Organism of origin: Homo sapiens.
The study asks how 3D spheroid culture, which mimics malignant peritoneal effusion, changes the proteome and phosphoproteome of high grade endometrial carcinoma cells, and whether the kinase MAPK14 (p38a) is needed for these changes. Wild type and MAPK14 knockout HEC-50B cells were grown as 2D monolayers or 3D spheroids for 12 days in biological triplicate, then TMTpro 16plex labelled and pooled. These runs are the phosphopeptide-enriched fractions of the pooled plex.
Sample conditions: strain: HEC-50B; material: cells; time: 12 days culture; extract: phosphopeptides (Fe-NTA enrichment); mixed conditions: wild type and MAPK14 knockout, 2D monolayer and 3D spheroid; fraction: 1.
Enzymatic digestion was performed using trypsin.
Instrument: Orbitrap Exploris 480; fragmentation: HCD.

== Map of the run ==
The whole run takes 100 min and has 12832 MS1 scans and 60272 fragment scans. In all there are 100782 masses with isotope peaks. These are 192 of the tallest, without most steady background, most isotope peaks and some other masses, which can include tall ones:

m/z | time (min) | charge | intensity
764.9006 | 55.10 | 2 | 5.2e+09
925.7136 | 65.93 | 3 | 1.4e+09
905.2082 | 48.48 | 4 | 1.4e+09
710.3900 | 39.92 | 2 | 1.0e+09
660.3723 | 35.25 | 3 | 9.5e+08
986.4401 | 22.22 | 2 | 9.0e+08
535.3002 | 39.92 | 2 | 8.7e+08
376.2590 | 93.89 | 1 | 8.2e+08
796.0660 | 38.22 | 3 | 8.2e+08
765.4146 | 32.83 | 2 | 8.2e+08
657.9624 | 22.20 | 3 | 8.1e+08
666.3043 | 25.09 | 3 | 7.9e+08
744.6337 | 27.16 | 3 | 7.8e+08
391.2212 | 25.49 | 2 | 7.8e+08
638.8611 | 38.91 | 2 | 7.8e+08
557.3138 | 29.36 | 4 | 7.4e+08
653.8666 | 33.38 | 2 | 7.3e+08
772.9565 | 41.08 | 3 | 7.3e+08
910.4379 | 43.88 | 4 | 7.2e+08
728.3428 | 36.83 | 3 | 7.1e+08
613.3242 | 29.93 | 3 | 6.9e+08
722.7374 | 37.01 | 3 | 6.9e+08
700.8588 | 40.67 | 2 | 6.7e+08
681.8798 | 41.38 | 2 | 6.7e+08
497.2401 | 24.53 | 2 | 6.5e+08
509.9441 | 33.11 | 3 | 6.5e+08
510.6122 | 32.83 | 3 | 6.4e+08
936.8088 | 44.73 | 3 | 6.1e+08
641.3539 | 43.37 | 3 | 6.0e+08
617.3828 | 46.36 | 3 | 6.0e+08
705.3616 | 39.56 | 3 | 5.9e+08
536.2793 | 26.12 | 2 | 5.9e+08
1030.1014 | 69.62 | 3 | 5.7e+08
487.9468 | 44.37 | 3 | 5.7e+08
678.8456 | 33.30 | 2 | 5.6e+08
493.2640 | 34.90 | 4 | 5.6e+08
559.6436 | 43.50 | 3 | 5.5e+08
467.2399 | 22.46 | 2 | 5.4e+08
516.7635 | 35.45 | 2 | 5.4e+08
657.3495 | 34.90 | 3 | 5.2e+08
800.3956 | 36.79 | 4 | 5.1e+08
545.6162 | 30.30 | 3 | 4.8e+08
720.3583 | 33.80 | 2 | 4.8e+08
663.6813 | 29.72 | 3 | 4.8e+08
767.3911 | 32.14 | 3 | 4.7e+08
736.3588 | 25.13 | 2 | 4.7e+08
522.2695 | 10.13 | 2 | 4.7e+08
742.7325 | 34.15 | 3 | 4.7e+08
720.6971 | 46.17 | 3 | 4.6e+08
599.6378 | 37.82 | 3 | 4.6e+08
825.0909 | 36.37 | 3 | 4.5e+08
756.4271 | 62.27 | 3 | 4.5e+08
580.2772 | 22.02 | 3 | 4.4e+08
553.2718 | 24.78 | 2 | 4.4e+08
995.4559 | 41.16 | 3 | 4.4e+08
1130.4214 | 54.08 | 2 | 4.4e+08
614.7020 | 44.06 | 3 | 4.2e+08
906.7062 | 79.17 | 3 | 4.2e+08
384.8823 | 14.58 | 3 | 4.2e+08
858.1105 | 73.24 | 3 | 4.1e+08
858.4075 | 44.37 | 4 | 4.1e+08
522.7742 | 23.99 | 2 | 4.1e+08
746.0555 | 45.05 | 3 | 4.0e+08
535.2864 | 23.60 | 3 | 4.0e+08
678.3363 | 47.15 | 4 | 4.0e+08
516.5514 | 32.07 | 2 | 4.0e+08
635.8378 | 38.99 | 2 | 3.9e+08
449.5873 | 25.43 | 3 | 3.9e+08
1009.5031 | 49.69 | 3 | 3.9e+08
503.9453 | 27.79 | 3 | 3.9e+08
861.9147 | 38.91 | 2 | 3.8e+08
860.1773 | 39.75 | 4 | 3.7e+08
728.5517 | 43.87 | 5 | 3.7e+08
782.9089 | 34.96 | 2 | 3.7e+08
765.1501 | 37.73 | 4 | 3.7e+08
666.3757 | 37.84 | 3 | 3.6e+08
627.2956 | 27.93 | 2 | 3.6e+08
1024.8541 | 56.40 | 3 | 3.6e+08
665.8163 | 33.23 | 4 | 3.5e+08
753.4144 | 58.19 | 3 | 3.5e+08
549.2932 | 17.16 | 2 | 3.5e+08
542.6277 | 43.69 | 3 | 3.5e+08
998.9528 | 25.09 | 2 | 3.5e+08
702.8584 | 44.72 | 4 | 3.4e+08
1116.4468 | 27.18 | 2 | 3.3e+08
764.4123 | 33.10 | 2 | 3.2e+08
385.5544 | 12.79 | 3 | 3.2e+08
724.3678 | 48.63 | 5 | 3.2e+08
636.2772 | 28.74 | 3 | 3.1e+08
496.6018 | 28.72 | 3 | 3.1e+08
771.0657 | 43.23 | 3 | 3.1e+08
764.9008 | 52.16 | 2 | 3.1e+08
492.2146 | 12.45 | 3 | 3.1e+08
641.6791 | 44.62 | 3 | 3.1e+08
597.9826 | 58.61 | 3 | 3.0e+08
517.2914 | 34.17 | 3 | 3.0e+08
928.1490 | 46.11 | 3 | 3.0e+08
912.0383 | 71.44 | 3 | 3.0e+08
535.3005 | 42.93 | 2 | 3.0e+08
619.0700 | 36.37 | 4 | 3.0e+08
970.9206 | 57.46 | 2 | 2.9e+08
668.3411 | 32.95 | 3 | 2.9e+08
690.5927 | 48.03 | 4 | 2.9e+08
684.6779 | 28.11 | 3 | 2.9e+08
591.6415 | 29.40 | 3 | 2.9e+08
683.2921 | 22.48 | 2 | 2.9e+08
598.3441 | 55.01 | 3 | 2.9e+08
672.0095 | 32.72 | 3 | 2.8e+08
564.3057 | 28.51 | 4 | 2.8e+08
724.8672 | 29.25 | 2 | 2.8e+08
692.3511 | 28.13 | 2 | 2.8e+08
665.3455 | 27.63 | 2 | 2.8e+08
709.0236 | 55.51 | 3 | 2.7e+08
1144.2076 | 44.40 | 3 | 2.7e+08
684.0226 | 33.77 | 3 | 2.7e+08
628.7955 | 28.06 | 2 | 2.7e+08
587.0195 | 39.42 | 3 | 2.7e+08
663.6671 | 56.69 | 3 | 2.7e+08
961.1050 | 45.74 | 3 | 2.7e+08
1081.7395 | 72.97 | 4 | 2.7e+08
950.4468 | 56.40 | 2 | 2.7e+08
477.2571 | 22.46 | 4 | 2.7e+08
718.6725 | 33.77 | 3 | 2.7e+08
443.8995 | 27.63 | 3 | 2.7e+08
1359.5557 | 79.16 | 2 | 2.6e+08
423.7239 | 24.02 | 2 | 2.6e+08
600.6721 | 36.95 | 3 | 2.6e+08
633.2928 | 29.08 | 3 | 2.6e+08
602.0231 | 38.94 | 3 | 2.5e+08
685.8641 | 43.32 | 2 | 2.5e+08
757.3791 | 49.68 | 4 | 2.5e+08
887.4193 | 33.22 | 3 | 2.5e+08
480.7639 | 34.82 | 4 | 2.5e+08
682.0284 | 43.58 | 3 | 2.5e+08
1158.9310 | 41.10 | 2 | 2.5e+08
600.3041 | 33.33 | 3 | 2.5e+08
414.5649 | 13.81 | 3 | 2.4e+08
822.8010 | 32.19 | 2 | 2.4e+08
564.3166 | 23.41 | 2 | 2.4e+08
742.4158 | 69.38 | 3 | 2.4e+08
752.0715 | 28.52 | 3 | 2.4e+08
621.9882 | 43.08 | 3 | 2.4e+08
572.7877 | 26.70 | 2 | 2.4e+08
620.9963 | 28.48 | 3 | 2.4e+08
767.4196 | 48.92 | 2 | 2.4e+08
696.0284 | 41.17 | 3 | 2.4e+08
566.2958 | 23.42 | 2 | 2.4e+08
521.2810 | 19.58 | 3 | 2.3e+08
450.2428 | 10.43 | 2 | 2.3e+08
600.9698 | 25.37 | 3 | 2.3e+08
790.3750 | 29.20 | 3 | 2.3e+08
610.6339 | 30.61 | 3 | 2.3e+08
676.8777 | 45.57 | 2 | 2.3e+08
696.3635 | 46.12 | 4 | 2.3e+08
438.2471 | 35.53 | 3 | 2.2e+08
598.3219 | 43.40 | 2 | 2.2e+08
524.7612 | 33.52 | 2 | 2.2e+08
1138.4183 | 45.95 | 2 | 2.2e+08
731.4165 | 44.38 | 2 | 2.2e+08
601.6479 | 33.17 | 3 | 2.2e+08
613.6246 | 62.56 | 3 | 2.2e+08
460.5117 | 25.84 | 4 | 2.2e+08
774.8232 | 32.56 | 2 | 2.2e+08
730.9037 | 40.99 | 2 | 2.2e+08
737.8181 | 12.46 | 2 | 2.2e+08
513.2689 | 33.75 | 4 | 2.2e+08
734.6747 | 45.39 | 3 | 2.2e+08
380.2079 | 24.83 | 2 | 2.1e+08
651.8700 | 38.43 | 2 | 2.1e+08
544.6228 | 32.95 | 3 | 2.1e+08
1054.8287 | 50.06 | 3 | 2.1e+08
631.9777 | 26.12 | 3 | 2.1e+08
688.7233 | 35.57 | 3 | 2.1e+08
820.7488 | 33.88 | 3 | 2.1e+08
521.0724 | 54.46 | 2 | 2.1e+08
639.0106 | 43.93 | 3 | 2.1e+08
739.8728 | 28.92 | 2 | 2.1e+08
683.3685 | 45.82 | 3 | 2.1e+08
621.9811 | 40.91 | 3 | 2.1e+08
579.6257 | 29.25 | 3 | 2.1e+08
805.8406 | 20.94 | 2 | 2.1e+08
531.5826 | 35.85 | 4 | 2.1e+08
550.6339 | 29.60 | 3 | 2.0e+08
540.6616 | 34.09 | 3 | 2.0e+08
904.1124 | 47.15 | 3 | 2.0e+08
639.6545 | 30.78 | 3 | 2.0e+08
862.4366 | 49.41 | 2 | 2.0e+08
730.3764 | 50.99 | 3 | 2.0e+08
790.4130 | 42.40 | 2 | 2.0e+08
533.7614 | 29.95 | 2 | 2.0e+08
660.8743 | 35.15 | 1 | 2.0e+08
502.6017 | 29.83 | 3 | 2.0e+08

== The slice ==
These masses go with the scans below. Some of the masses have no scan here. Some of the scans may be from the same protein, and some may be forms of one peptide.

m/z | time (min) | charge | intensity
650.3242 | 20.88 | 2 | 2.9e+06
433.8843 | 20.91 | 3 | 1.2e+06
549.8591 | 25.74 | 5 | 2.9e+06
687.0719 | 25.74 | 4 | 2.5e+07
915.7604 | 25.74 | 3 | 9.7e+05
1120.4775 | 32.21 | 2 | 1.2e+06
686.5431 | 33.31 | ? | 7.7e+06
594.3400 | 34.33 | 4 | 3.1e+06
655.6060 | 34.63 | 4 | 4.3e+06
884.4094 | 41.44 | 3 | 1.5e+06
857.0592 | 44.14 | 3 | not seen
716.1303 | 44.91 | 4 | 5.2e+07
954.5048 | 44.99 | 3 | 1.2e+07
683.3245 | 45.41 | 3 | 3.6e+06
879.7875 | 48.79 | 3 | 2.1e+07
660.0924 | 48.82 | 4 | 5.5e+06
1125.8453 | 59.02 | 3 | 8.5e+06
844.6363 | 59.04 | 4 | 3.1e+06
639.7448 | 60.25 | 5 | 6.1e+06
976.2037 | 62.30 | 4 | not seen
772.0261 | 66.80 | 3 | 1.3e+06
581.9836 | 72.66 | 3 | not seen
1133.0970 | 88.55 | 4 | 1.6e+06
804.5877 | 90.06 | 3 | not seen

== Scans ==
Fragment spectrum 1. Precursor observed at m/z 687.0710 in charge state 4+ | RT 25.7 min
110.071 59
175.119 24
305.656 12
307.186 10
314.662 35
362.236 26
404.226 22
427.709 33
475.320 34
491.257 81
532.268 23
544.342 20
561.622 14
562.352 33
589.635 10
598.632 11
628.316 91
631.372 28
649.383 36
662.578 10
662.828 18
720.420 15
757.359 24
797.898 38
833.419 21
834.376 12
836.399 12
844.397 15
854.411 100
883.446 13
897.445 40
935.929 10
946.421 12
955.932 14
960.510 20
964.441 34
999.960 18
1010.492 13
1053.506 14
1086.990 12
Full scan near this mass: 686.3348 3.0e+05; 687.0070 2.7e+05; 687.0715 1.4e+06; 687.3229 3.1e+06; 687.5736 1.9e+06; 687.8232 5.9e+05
Possible sequences:
1) (tmtpro)-GLSSAGGGS(ph)PHREDAQPEHSASAR, probability 99%
Marked peaks:
110.071 59 imm H
175.119 24 y(1)
305.656 12 y(6)-H2O 2+
307.186 10 ?
314.662 35 y(6) 2+
362.236 26 b(1)
404.226 22 y(4)
427.709 33 y(8) 2+
475.320 34 b(2)
491.257 81 y(5)
532.268 23 ?
544.342 20 b(3)-H2O
561.622 14 ?
562.352 33 b(3)
589.635 10 ?
598.632 11 ?
628.316 91 y(6)
631.372 28 b(4)-H2O
649.383 36 b(4)
662.578 10 precursor-H3PO4 4+
662.828 18 precursor-H3PO4 4+ 13C
720.420 15 b(5)
757.359 24 y(7)
797.898 38 b(14)-H3PO4 2+
833.419 21 b(15)-H3PO4 2+
834.376 12 ?
836.399 12 y(8)-H2O
844.397 15 y(15) 2+
854.411 100 y(8)
883.446 13 ?
897.445 40 b(16)-H3PO4 2+
935.929 10 y(18)-H3PO4 2+
946.421 12 ?
955.932 14 ?
960.510 20 b(9)-H3PO4
964.441 34 ?
999.960 18 y(20)-H3PO4 2+
1010.492 13 b(18)-H3PO4 2+
1053.506 14 y(10)
1086.990 12 y(22)-H3PO4 2+

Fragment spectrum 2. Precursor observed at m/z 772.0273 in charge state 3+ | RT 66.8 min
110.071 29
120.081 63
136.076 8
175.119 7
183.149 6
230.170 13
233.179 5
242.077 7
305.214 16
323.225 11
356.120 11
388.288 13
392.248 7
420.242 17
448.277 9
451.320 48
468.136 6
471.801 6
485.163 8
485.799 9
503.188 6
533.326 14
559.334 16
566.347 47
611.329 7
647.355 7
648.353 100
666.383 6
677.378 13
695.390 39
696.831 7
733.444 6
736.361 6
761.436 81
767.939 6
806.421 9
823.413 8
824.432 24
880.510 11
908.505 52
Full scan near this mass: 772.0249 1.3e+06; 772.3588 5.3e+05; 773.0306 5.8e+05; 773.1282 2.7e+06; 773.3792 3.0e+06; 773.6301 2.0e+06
Possible sequences:
1) (tmtpro)-DIDLFGS(ph)DNEEEDK(tmtpro), probability 99%
Marked peaks:
110.071 29 ?
120.081 63 imm F
136.076 8 ?
175.119 7 ?
183.149 6 ?
230.170 13 ?
233.179 5 ?
242.077 7 ?
305.214 16 intact tag
323.225 11 ?
356.120 11 ?
388.288 13 ?
392.248 7 a(1)
420.242 17 b(1)
448.277 9 ?
451.320 48 y(1)
468.136 6 ?
471.801 6 ?
485.163 8 ?
485.799 9 ?
503.188 6 ?
533.326 14 b(2)
559.334 16 ?
566.347 47 y(2)
611.329 7 ?
647.355 7 ?
648.353 100 b(3)
666.383 6 ?
677.378 13 y(3)-H2O
695.390 39 y(3)
696.831 7 ?
733.444 6 a(4)
736.361 6 ?
761.436 81 b(4)
767.939 6 ?
806.421 9 y(4)-H2O
823.413 8 ?
824.432 24 y(4)
880.510 11 a(5)
908.505 52 b(5)

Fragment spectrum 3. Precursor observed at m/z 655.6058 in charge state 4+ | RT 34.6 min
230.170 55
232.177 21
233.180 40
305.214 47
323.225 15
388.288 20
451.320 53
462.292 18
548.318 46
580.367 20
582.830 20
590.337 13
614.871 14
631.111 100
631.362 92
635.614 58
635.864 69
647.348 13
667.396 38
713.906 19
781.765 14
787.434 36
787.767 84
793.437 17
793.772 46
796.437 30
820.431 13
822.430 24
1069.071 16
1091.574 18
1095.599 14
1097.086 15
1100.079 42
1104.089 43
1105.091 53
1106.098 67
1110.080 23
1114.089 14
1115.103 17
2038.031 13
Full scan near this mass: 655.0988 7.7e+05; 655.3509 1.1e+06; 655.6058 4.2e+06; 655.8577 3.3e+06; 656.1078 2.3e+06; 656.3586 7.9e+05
Possible sequences:
1) (tmtpro)-GK(tmtpro)EGDS(ph)EK(tmtpro)ESEK(tmtpro), probability 99%
Marked peaks:
230.170 55 ?
232.177 21 ?
233.180 40 ?
305.214 47 intact tag
323.225 15 ?
388.288 20 ?
451.320 53 y(1)
462.292 18 b(3) 2+
548.318 46 b(5) 2+
580.367 20 y(2)
582.830 20 b(6)-H3PO4 2+
590.337 13 ?
614.871 14 y(5) 2+
631.111 100 precursor-H3PO4 4+
631.362 92 precursor-H3PO4 4+ 13C
635.614 58 ?
635.864 69 ?
647.348 13 b(7)-H3PO4 2+
667.396 38 y(3)
713.906 19 y(7)-H3PO4 2+
781.765 14 ?
787.434 36 ?
787.767 84 ?
793.437 17 ?
793.772 46 ?
796.437 30 y(4)
820.431 13 ?
822.430 24 ?
1069.071 16 ?
1091.574 18 ?
1095.599 14 ?
1097.086 15 ?
1100.079 42 ?
1104.089 43 ?
1105.091 53 ?
1106.098 67 ?
1110.080 23 ?
1114.089 14 ?
1115.103 17 ?
2038.031 13 ?

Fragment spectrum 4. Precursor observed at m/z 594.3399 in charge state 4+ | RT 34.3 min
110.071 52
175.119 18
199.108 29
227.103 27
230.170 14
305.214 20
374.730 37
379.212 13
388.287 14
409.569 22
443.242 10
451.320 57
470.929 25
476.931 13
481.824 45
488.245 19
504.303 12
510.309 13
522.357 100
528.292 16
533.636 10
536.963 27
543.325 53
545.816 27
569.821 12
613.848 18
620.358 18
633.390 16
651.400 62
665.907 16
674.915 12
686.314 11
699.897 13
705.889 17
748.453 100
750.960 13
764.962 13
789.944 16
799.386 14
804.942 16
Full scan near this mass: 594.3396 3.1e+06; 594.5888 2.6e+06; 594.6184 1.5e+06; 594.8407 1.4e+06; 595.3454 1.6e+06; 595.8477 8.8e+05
Possible sequences:
1) (tmtpro)-K(tmtpro)RS(ph)PSPSPTPEAK(tmtpro), probability 90%
2) (tmtpro)-K(tmtpro)RSPS(ph)PSPTPEAK(tmtpro), probability 5%
Marked peaks for the leading candidate:
110.071 52 ?
175.119 18 ?
199.108 29 PT internal
227.103 27 PE internal
230.170 14 ?
305.214 20 intact tag
374.730 37 y(4) 2+
379.212 13 ?
388.287 14 ?
409.569 22 ?
443.242 10 ?
451.320 57 y(1)
470.929 25 ?
476.931 13 b(7) 3+
481.824 45 b(3)-H3PO4 2+
488.245 19 ?
504.303 12 ?
510.309 13 ?
522.357 100 y(2)
528.292 16 ?
533.636 10 ?
536.963 27 ?
543.325 53 ?
545.816 27 ?
569.821 12 ?
613.848 18 b(5)-H2O 2+
620.358 18 ?
633.390 16 y(3)-H2O
651.400 62 y(3)
665.907 16 b(7)-H3PO4 2+
674.915 12 ?
686.314 11 ?
699.897 13 ?
705.889 17 b(7)-H2O 2+
748.453 100 y(4)
750.960 13 ?
764.962 13 b(9)-H3PO4 2+
789.944 16 ?
799.386 14 ?
804.942 16 b(9)-H2O 2+

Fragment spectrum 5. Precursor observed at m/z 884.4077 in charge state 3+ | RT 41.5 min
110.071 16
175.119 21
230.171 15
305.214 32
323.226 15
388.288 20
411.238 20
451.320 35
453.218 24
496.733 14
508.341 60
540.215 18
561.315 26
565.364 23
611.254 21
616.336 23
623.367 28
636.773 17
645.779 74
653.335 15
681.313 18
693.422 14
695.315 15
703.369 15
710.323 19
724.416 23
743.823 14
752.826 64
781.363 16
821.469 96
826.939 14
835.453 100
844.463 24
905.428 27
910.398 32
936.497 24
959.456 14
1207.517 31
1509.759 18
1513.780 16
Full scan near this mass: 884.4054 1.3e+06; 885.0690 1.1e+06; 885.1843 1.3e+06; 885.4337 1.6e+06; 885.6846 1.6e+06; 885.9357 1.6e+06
Possible sequences:
1) (tmtpro)-SSHSSDSGGS(ph)DVDLDPTDGK(tmtpro), probability 90%
2) (tmtpro)-SSHSSDS(ph)GGSDVDLDPTDGK(tmtpro), probability 5%
Marked peaks for the leading candidate:
110.071 16 imm H
175.119 21 ?
230.171 15 ?
305.214 32 intact tag
323.226 15 ?
388.288 20 ?
411.238 20 y(5) 2+
451.320 35 y(1)
453.218 24 b(6) 2+
496.733 14 b(7) 2+
508.341 60 y(2)
540.215 18 ?
561.315 26 ?
565.364 23 ?
611.254 21 ?
616.336 23 b(3)
623.367 28 y(3)
636.773 17 ?
645.779 74 b(11)-H3PO4 2+
653.335 15 ?
681.313 18 ?
693.422 14 ?
695.315 15 b(12)-H3PO4 2+
703.369 15 b(4)
710.323 19 ?
724.416 23 y(4)
743.823 14 ?
752.826 64 b(13)-H3PO4 2+
781.363 16 ?
821.469 96 y(5)
826.939 14 ?
835.453 100 ?
844.463 24 ?
905.428 27 b(6)
910.398 32 ?
936.497 24 y(6)
959.456 14 ?
1207.517 31 ?
1509.759 18 ?
1513.780 16 ?

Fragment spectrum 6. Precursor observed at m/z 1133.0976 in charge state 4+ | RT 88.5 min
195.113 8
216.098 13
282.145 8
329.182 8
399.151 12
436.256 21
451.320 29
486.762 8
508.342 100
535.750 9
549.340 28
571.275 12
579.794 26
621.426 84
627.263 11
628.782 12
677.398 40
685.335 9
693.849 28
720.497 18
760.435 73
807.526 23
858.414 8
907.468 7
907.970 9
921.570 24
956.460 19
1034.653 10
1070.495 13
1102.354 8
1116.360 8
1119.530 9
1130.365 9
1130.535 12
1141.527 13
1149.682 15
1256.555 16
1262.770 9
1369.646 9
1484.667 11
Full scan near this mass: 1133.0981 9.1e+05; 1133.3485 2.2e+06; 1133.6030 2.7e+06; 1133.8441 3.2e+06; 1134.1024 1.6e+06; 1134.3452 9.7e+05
Possible sequences:
1) (tmtpro)-MIQT(ph)PDADLDVTNIIQADEPTTLTTNALDLNSVLGK(tmtpro), probability 90%
Marked peaks:
195.113 8 ?
216.098 13 TN internal
282.145 8 ?
329.182 8 TNI internal
399.151 12 PDAD internal
436.256 21 b(1)
451.320 29 y(1)
486.762 8 ?
508.342 100 y(2)
535.750 9 ?
549.340 28 b(2)
571.275 12 ?
579.794 26 ?
621.426 84 y(3)
627.263 11 PDADLD internal
628.782 12 ?
677.398 40 b(3)
685.335 9 ?
693.849 28 ?
720.497 18 y(4)
760.435 73 b(4)-H3PO4
807.526 23 y(5)
858.414 8 b(4)
907.468 7 ?
907.970 9 ?
921.570 24 y(6)
956.460 19 ?
1034.653 10 y(7)
1070.495 13 b(6)
1102.354 8 ?
1116.360 8 ?
1119.530 9 ?
1130.365 9 ?
1130.535 12 ?
1141.527 13 b(7)
1149.682 15 y(8)
1256.555 16 b(8)
1262.770 9 y(9)
1369.646 9 b(9)
1484.667 11 b(10)

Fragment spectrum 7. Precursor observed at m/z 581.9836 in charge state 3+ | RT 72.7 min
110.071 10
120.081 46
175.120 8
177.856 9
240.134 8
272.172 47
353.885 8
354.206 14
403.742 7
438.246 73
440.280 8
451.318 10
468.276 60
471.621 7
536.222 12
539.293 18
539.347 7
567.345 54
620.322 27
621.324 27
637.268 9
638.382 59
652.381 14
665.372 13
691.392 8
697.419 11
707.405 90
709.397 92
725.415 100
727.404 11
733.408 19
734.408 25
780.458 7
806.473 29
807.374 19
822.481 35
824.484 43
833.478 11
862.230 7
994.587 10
Possible sequences:
1) (tmtpro)-YVASVLGLTPS(ph)PR, probability 99%
Marked peaks:
110.071 10 ?
120.081 46 ?
175.120 8 y(1)
177.856 9 ?
240.134 8 ?
272.172 47 y(2)
353.885 8 ?
354.206 14 ?
403.742 7 ?
438.246 73 y(4)-H3PO4
440.280 8 a(1)
451.318 10 ?
468.276 60 b(1)
471.621 7 ?
536.222 12 y(4)
539.293 18 y(5)-H3PO4
539.347 7 a(2)
567.345 54 b(2)
620.322 27 ?
621.324 27 ?
637.268 9 y(5)
638.382 59 b(3)
652.381 14 y(6)-H3PO4
665.372 13 ?
691.392 8 ?
697.419 11 a(4)
707.405 90 b(4)-H2O
709.397 92 y(7)-H3PO4
725.415 100 b(4)
727.404 11 ?
733.408 19 ?
734.408 25 ?
780.458 7 ?
806.473 29 b(5)-H2O
807.374 19 y(7)
822.481 35 y(8)-H3PO4
824.484 43 b(5)
833.478 11 ?
862.230 7 ?
994.587 10 b(7)

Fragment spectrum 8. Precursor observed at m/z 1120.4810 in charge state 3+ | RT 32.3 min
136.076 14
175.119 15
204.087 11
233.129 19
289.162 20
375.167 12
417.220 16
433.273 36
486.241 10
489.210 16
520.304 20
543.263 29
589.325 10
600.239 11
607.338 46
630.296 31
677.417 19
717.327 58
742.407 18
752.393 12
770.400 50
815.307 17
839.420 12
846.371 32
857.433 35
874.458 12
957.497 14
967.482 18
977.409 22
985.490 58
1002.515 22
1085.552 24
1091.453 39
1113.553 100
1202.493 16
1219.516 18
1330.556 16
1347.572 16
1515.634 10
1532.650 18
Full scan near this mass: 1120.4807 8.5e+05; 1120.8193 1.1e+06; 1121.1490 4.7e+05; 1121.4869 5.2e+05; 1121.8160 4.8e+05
Possible sequences:
1) (tmtpro)-QSSYSQQPYNNQGQQQNMESSGS(ph)QGGR, probability 99%
Marked peaks:
136.076 14 imm Y
175.119 15 y(1)
204.087 11 ?
233.129 19 ?
289.162 20 y(3)
375.167 12 PYN internal
417.220 16 y(4)
433.273 36 b(1)
486.241 10 y(5)-H3PO4
489.210 16 y(10)-H3PO4 2+
520.304 20 b(2)
543.263 29 y(6)-H3PO4
589.325 10 b(3)-H2O
600.239 11 ?
607.338 46 b(3)
630.296 31 y(7)-H3PO4
677.417 19 ?
717.327 58 y(8)-H3PO4
742.407 18 a(4)
752.393 12 b(4)-H2O
770.400 50 b(4)
815.307 17 y(8)
839.420 12 b(5)-H2O
846.371 32 y(9)-H3PO4
857.433 35 b(5)
874.458 12 ?
957.497 14 a(6)
967.482 18 b(6)-H2O
977.409 22 y(10)-H3PO4
985.490 58 b(6)
1002.515 22 ?
1085.552 24 a(7)
1091.453 39 y(11)-H3PO4
1113.553 100 b(7)
1202.493 16 ?
1219.516 18 y(12)-H3PO4
1330.556 16 ?
1347.572 16 y(13)-H3PO4
1515.634 10 ?
1532.650 18 y(15)-H3PO4

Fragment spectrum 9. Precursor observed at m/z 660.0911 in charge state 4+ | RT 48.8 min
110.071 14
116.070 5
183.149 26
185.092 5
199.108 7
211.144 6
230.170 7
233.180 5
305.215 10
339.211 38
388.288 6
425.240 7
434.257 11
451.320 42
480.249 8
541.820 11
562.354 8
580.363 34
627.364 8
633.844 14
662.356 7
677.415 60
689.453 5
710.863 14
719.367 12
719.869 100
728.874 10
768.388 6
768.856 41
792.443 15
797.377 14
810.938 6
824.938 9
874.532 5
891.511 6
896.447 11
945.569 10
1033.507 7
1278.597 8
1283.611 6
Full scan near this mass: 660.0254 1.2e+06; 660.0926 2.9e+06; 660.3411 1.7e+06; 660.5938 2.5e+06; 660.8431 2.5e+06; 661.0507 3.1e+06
Possible sequences:
1) (tmtpro)-ESEK(tmtpro)S(ph)DGDPIVDPEK(tmtpro), probability 85%
2) (tmtpro)-ES(ph)EK(tmtpro)SDGDPIVDPEK(tmtpro), probability 15%
Marked peaks for the leading candidate:
110.071 14 ?
116.070 5 ?
183.149 26 PI-CO internal
185.092 5 ?
199.108 7 ?
211.144 6 PI internal
230.170 7 ?
233.180 5 ?
305.215 10 intact tag
339.211 38 y(3) 2+
388.288 6 ?
425.240 7 DPIV internal
434.257 11 b(1)
451.320 42 y(1)
480.249 8 ?
541.820 11 b(4) 2+
562.354 8 y(2)-H2O
580.363 34 y(2)
627.364 8 ?
633.844 14 b(6)-H3PO4 2+
662.356 7 b(7)-H3PO4 2+
677.415 60 y(3)
689.453 5 ?
710.863 14 ?
719.367 12 ?
719.869 100 b(8)-H3PO4 2+
728.874 10 ?
768.388 6 ?
768.856 41 b(8) 2+
792.443 15 y(4)
797.377 14 ?
810.938 6 ?
824.938 9 b(10)-H3PO4 2+
874.532 5 ?
891.511 6 y(5)
896.447 11 ?
945.569 10 ?
1033.507 7 ?
1278.597 8 ?
1283.611 6 ?

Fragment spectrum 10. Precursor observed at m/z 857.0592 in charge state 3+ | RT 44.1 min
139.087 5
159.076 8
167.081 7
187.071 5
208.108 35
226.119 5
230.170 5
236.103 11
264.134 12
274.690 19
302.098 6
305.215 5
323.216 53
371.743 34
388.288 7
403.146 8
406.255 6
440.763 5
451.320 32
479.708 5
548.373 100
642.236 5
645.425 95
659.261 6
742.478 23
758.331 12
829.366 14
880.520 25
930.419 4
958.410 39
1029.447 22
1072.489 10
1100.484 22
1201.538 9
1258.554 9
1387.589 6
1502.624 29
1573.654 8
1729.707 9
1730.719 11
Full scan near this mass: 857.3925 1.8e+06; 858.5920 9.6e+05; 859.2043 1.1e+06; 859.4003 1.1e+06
Possible sequences:
1) (ac)-SDEREVAEAATGEDASS(ph)PPPK(tmtpro), probability 85%
2) (ac)-SDEREVAEAATGEDAS(ph)SPPPK(tmtpro), probability 10%
Marked peaks for the leading candidate:
139.087 5 ?
159.076 8 TG internal
167.081 7 ?
187.071 5 GE internal
208.108 35 ?
226.119 5 ?
230.170 5 ?
236.103 11 ?
264.134 12 ?
274.690 19 y(2) 2+
302.098 6 GED internal
305.215 5 intact tag
323.216 53 y(3) 2+
371.743 34 y(4) 2+
388.288 7 ?
403.146 8 TGED internal
406.255 6 y(5)-H3PO4 2+
440.763 5 ?
451.320 32 y(1)
479.708 5 b(8) 2+
548.373 100 y(2)
642.236 5 b(5)-NH3
645.425 95 y(3)
659.261 6 b(5)
742.478 23 y(4)
758.331 12 b(6)
829.366 14 b(7)
880.520 25 ?
930.419 4 a(8)
958.410 39 b(8)
1029.447 22 b(9)
1072.489 10 a(10)
1100.484 22 b(10)
1201.538 9 b(11)
1258.554 9 b(12)
1387.589 6 b(13)
1502.624 29 b(14)
1573.654 8 b(15)
1729.707 9 b(17)-H3PO4
1730.719 11 b(17)-H3PO4 13C

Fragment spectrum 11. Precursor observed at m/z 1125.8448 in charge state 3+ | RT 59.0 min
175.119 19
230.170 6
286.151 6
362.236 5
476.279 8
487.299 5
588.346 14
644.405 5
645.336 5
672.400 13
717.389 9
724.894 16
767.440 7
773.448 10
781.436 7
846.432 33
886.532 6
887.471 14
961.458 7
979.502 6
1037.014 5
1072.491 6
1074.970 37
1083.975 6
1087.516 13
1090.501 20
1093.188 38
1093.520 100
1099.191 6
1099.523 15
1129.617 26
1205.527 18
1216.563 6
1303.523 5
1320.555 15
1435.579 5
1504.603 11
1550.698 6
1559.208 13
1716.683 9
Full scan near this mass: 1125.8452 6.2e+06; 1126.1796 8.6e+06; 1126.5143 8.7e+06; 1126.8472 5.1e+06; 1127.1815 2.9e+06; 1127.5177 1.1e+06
Possible sequences:
1) (tmtpro)-GGGPVTLQDYRLPDS(ph)DDDEDEETAIQR, probability 99%
Marked peaks:
175.119 19 y(1)
230.170 6 ?
286.151 6 y(2)-NH3
362.236 5 b(1)
476.279 8 b(3)
487.299 5 y(4)
588.346 14 y(5)
644.405 5 a(5)
645.336 5 ?
672.400 13 b(5)
717.389 9 y(6)
724.894 16 b(11) 2+
767.440 7 ?
773.448 10 b(6)
781.436 7 b(12) 2+
846.432 33 y(7)
886.532 6 b(7)
887.471 14 b(14) 2+
961.458 7 y(8)
979.502 6 b(16)-H3PO4 2+
1037.014 5 b(17)-H3PO4 2+
1072.491 6 y(9)-H2O
1074.970 37 y(18)-H3PO4 2+
1083.975 6 ?
1087.516 13 ?
1090.501 20 y(9)
1093.188 38 precursor-H3PO4 3+
1093.520 100 precursor-H3PO4 3+ 13C
1099.191 6 ?
1099.523 15 ?
1129.617 26 b(9)
1205.527 18 y(10)
1216.563 6 b(20)-H3PO4 2+
1303.523 5 y(11)-NH3
1320.555 15 y(11)
1435.579 5 y(12)
1504.603 11 y(13)-H3PO4
1550.698 6 ?
1559.208 13 ?
1716.683 9 y(15)-H3PO4

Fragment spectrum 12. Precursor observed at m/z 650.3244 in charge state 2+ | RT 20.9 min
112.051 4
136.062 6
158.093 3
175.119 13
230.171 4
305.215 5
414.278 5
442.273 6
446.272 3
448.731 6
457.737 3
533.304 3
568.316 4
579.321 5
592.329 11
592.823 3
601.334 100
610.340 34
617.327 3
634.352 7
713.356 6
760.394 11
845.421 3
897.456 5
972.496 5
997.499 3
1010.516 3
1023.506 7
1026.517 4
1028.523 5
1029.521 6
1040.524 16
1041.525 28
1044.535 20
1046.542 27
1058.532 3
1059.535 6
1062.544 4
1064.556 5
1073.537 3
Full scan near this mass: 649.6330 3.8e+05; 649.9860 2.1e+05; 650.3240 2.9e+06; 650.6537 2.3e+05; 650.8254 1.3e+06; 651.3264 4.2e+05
Possible sequences:
1) (tmtpro)-HGS(ph)TSGTLR, probability 99%
Marked peaks:
112.051 4 ?
136.062 6 ?
158.093 3 y(1)-NH3
175.119 13 y(1)
230.171 4 ?
305.215 5 intact tag
414.278 5 a(1)
442.273 6 b(1)
446.272 3 y(4)
448.731 6 ?
457.737 3 b(7)-H3PO4 2+
533.304 3 y(5)
568.316 4 b(3)-H3PO4
579.321 5 ?
592.329 11 ?
592.823 3 ?
601.334 100 precursor-H3PO4 2+
610.340 34 ?
617.327 3 y(6)-NH3
634.352 7 y(6)
713.356 6 ?
760.394 11 y(8)-H3PO4
845.421 3 ?
897.456 5 ?
972.496 5 ?
997.499 3 ?
1010.516 3 ?
1023.506 7 ?
1026.517 4 ?
1028.523 5 ?
1029.521 6 ?
1040.524 16 ?
1041.525 28 ?
1044.535 20 ?
1046.542 27 ?
1058.532 3 ?
1059.535 6 ?
1062.544 4 ?
1064.556 5 ?
1073.537 3 ?

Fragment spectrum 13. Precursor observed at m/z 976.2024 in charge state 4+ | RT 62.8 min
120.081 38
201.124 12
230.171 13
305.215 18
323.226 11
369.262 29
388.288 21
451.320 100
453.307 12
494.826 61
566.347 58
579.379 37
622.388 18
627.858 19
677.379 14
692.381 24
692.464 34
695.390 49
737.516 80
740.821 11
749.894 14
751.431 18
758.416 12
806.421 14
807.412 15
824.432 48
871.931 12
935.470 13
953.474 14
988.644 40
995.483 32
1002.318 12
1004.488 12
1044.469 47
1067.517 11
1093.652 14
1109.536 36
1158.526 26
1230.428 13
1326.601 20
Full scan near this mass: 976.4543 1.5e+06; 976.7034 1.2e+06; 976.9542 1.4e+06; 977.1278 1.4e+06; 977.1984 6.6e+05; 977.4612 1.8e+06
Against scan 2, the neutral mass is about 1587.72 Da heavier. Recurring here: scan 2's y(1), y(2), y(3) and y(4).
Possible sequences:
1) (tmtpro)-K(tmtpro)PAT(ph)PAEDDEDDDIDLFGSDNEEEDK(tmtpro), probability 99%
Marked peaks:
120.081 38 imm F
201.124 12 ?
230.171 13 ?
305.215 18 intact tag
323.226 11 ?
369.262 29 b(1) 2+
388.288 21 ?
451.320 100 y(1)
453.307 12 b(3) 2+
494.826 61 b(4)-H3PO4 2+
566.347 58 y(2)
579.379 37 ?
622.388 18 ?
627.858 19 b(6) 2+
677.379 14 y(3)-H2O
692.381 24 b(7) 2+
692.464 34 ?
695.390 49 y(3)
737.516 80 b(1)
740.821 11 ?
749.894 14 b(8) 2+
751.431 18 ?
758.416 12 b(9)-H3PO4 2+
806.421 14 y(4)-H2O
807.412 15 b(9) 2+
824.432 48 y(4)
871.931 12 b(10) 2+
935.470 13 y(5)-H2O
953.474 14 y(5)
988.644 40 b(4)-H3PO4
995.483 32 b(13)-H3PO4 2+
1002.318 12 ?
1004.488 12 ?
1044.469 47 b(13) 2+
1067.517 11 y(6)
1093.652 14 ?
1109.536 36 b(15)-H3PO4 2+
1158.526 26 b(15) 2+
1230.428 13 ?
1326.601 20 y(9)

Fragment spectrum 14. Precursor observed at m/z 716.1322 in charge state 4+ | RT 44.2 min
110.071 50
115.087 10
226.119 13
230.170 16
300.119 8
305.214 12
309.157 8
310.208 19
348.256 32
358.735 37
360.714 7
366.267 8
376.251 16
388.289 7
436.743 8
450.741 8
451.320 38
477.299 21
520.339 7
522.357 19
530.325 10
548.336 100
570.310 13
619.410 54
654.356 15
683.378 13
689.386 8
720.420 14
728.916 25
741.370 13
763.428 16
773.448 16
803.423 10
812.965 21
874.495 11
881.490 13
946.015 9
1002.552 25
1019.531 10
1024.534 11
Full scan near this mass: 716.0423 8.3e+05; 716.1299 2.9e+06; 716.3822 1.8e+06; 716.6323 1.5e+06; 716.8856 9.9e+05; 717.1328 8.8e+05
Possible sequences:
1) (tmtpro)-ATAPQTQHVS(ph)PMRQVEPPAK(tmtpro), probability 99%
Marked peaks:
110.071 50 imm H
115.087 10 ?
226.119 13 PQ internal
230.170 16 ?
300.119 8 ?
305.214 12 intact tag
309.157 8 ?
310.208 19 y(3) 2+
348.256 32 a(1)
358.735 37 y(4) 2+
360.714 7 ?
366.267 8 ?
376.251 16 b(1)
388.289 7 ?
436.743 8 ?
450.741 8 ?
451.320 38 y(1)
477.299 21 b(2)
520.339 7 a(3)
522.357 19 y(2)
530.325 10 b(3)-H2O
548.336 100 b(3)
570.310 13 b(8) 2+
619.410 54 y(3)
654.356 15 b(10)-H3PO4 2+
683.378 13 ?
689.386 8 ?
720.420 14 ?
728.916 25 y(10) 2+
741.370 13 PMRQVE internal
763.428 16 y(11)-H3PO4 2+
773.448 16 b(5)
803.423 10 ?
812.965 21 y(12)-H3PO4 2+
874.495 11 b(6)
881.490 13 y(13)-H3PO4 2+
946.015 9 ?
1002.552 25 b(7)
1019.531 10 ?
1024.534 11 b(16)-H3PO4 2+

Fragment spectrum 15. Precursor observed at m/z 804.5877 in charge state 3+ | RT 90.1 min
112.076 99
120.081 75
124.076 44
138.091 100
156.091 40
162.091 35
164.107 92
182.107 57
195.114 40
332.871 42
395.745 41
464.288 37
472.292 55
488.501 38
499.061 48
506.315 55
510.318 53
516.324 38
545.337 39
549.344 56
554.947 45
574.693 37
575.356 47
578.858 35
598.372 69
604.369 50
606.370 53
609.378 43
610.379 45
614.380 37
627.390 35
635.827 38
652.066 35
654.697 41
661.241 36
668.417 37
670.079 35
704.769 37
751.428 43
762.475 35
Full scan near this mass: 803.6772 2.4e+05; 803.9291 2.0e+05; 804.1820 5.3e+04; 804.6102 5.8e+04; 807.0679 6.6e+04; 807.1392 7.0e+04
Possible sequences: unknown

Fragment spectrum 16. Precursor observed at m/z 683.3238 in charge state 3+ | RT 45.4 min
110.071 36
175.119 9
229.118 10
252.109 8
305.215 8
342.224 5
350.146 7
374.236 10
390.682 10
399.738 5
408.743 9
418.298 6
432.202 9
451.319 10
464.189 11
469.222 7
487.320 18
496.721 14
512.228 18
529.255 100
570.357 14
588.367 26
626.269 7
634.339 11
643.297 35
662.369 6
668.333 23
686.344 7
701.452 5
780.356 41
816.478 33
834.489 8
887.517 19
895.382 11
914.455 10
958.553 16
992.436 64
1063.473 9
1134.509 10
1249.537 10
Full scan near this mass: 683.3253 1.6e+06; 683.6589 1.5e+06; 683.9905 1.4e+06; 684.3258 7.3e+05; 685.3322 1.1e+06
Possible sequences:
1) (tmtpro)-S(ph)LTLDAAPDHNPPC(cam)R, probability 99%
Marked peaks:
110.071 36 imm H
175.119 9 y(1)
229.118 10 LD internal
252.109 8 HN internal
305.215 8 intact tag
342.224 5 ?
350.146 7 PDH internal
374.236 10 ?
390.682 10 y(6) 2+
399.738 5 ?
408.743 9 ?
418.298 6 ?
432.202 9 y(3)
451.319 10 ?
464.189 11 PDHN internal
469.222 7 ?
487.320 18 b(2)-H3PO4
496.721 14 y(8) 2+
512.228 18 y(4)-NH3
529.255 100 y(4)
570.357 14 ?
588.367 26 b(3)-H3PO4
626.269 7 y(5)-NH3
634.339 11 ?
643.297 35 y(5)
662.369 6 ?
668.333 23 b(3)-H2O
686.344 7 b(3)
701.452 5 b(4)-H3PO4
780.356 41 y(6)
816.478 33 b(5)-H3PO4
834.489 8 ?
887.517 19 b(6)-H3PO4
895.382 11 y(7)
914.455 10 b(5)
958.553 16 b(7)-H3PO4
992.436 64 y(8)
1063.473 9 y(9)
1134.509 10 y(10)
1249.537 10 y(11)

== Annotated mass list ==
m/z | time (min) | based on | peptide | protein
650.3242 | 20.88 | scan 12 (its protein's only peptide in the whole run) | (tmtpro)-HGS(ph)TSGTLR | SOS2 (rests on one peptide)
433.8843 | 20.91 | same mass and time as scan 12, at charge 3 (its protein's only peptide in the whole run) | (tmtpro)-HGS(ph)TSGTLR | SOS2 (rests on one peptide)
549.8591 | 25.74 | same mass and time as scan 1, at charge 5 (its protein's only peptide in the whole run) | (tmtpro)-GLSSAGGGS(ph)PHREDAQPEHSASAR | BRF1 (rests on one peptide)
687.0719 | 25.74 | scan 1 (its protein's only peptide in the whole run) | (tmtpro)-GLSSAGGGS(ph)PHREDAQPEHSASAR | BRF1 (rests on one peptide)
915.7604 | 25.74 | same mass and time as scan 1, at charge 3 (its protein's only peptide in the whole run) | (tmtpro)-GLSSAGGGS(ph)PHREDAQPEHSASAR | BRF1 (rests on one peptide)
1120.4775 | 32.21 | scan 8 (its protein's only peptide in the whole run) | (tmtpro)-QSSYSQQPYNNQGQQQNMESSGS(ph)QGGR | TAF15 (rests on one peptide)
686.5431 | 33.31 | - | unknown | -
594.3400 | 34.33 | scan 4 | (tmtpro)-K(tmtpro)RS(ph)PSPSPTPEAK(tmtpro) (site uncertain) | SMARCC2
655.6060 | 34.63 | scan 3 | (tmtpro)-GK(tmtpro)EGDS(ph)EK(tmtpro)ESEK(tmtpro) | SMARCC2
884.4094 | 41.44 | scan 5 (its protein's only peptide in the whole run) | (tmtpro)-SSHSSDSGGS(ph)DVDLDPTDGK(tmtpro) (site uncertain) | ELF3 (rests on one peptide)
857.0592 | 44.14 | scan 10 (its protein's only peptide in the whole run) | (ac)-SDEREVAEAATGEDASS(ph)PPPK(tmtpro) (site uncertain) | VAT1 (rests on one peptide)
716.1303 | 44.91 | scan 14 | (tmtpro)-ATAPQTQHVS(ph)PMRQVEPPAK(tmtpro) | EEF1D
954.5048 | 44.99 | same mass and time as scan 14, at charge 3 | (tmtpro)-ATAPQTQHVS(ph)PMRQVEPPAK(tmtpro) | EEF1D
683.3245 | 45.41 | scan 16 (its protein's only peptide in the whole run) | (tmtpro)-S(ph)LTLDAAPDHNPPC(cam)R | NBR1 (rests on one peptide)
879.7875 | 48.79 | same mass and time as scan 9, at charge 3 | (tmtpro)-ESEK(tmtpro)S(ph)DGDPIVDPEK(tmtpro) (site uncertain) | SMARCC2
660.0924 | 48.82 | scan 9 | (tmtpro)-ESEK(tmtpro)S(ph)DGDPIVDPEK(tmtpro) (site uncertain) | SMARCC2
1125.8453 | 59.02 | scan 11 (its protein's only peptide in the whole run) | (tmtpro)-GGGPVTLQDYRLPDS(ph)DDDEDEETAIQR | a variant or close relative of ZFYVE19 (rests on one peptide)
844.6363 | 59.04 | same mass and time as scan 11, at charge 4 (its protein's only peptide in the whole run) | (tmtpro)-GGGPVTLQDYRLPDS(ph)DDDEDEETAIQR | a variant or close relative of ZFYVE19 (rests on one peptide)
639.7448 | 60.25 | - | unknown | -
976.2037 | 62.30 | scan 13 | (tmtpro)-K(tmtpro)PAT(ph)PAEDDEDDDIDLFGSDNEEEDK(tmtpro) | EEF1D
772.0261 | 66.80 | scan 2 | (tmtpro)-DIDLFGS(ph)DNEEEDK(tmtpro) | EEF1D
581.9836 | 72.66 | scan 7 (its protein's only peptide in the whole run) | (tmtpro)-YVASVLGLTPS(ph)PR | RGPD5 (or a close relative) (rests on one peptide)
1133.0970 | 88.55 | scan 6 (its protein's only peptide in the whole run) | (tmtpro)-MIQT(ph)PDADLDVTNIIQADEPTTLTTNALDLNSVLGK(tmtpro) | AIMP2 (rests on one peptide)
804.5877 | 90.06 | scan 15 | unknown | -

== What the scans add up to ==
- Scans 2, 13 and 14: 3 peptides of Elongation factor 1-delta (EEF1D, P29692). These scans cover residues 124-169 of its 281 residues.
- Scans 3, 4 and 9: 3 peptides of SWI/SNF complex subunit SMARCC2 (SMARCC2, Q8TAQ2). These scans cover residues 300-312 and 801-823 of its 1214 residues.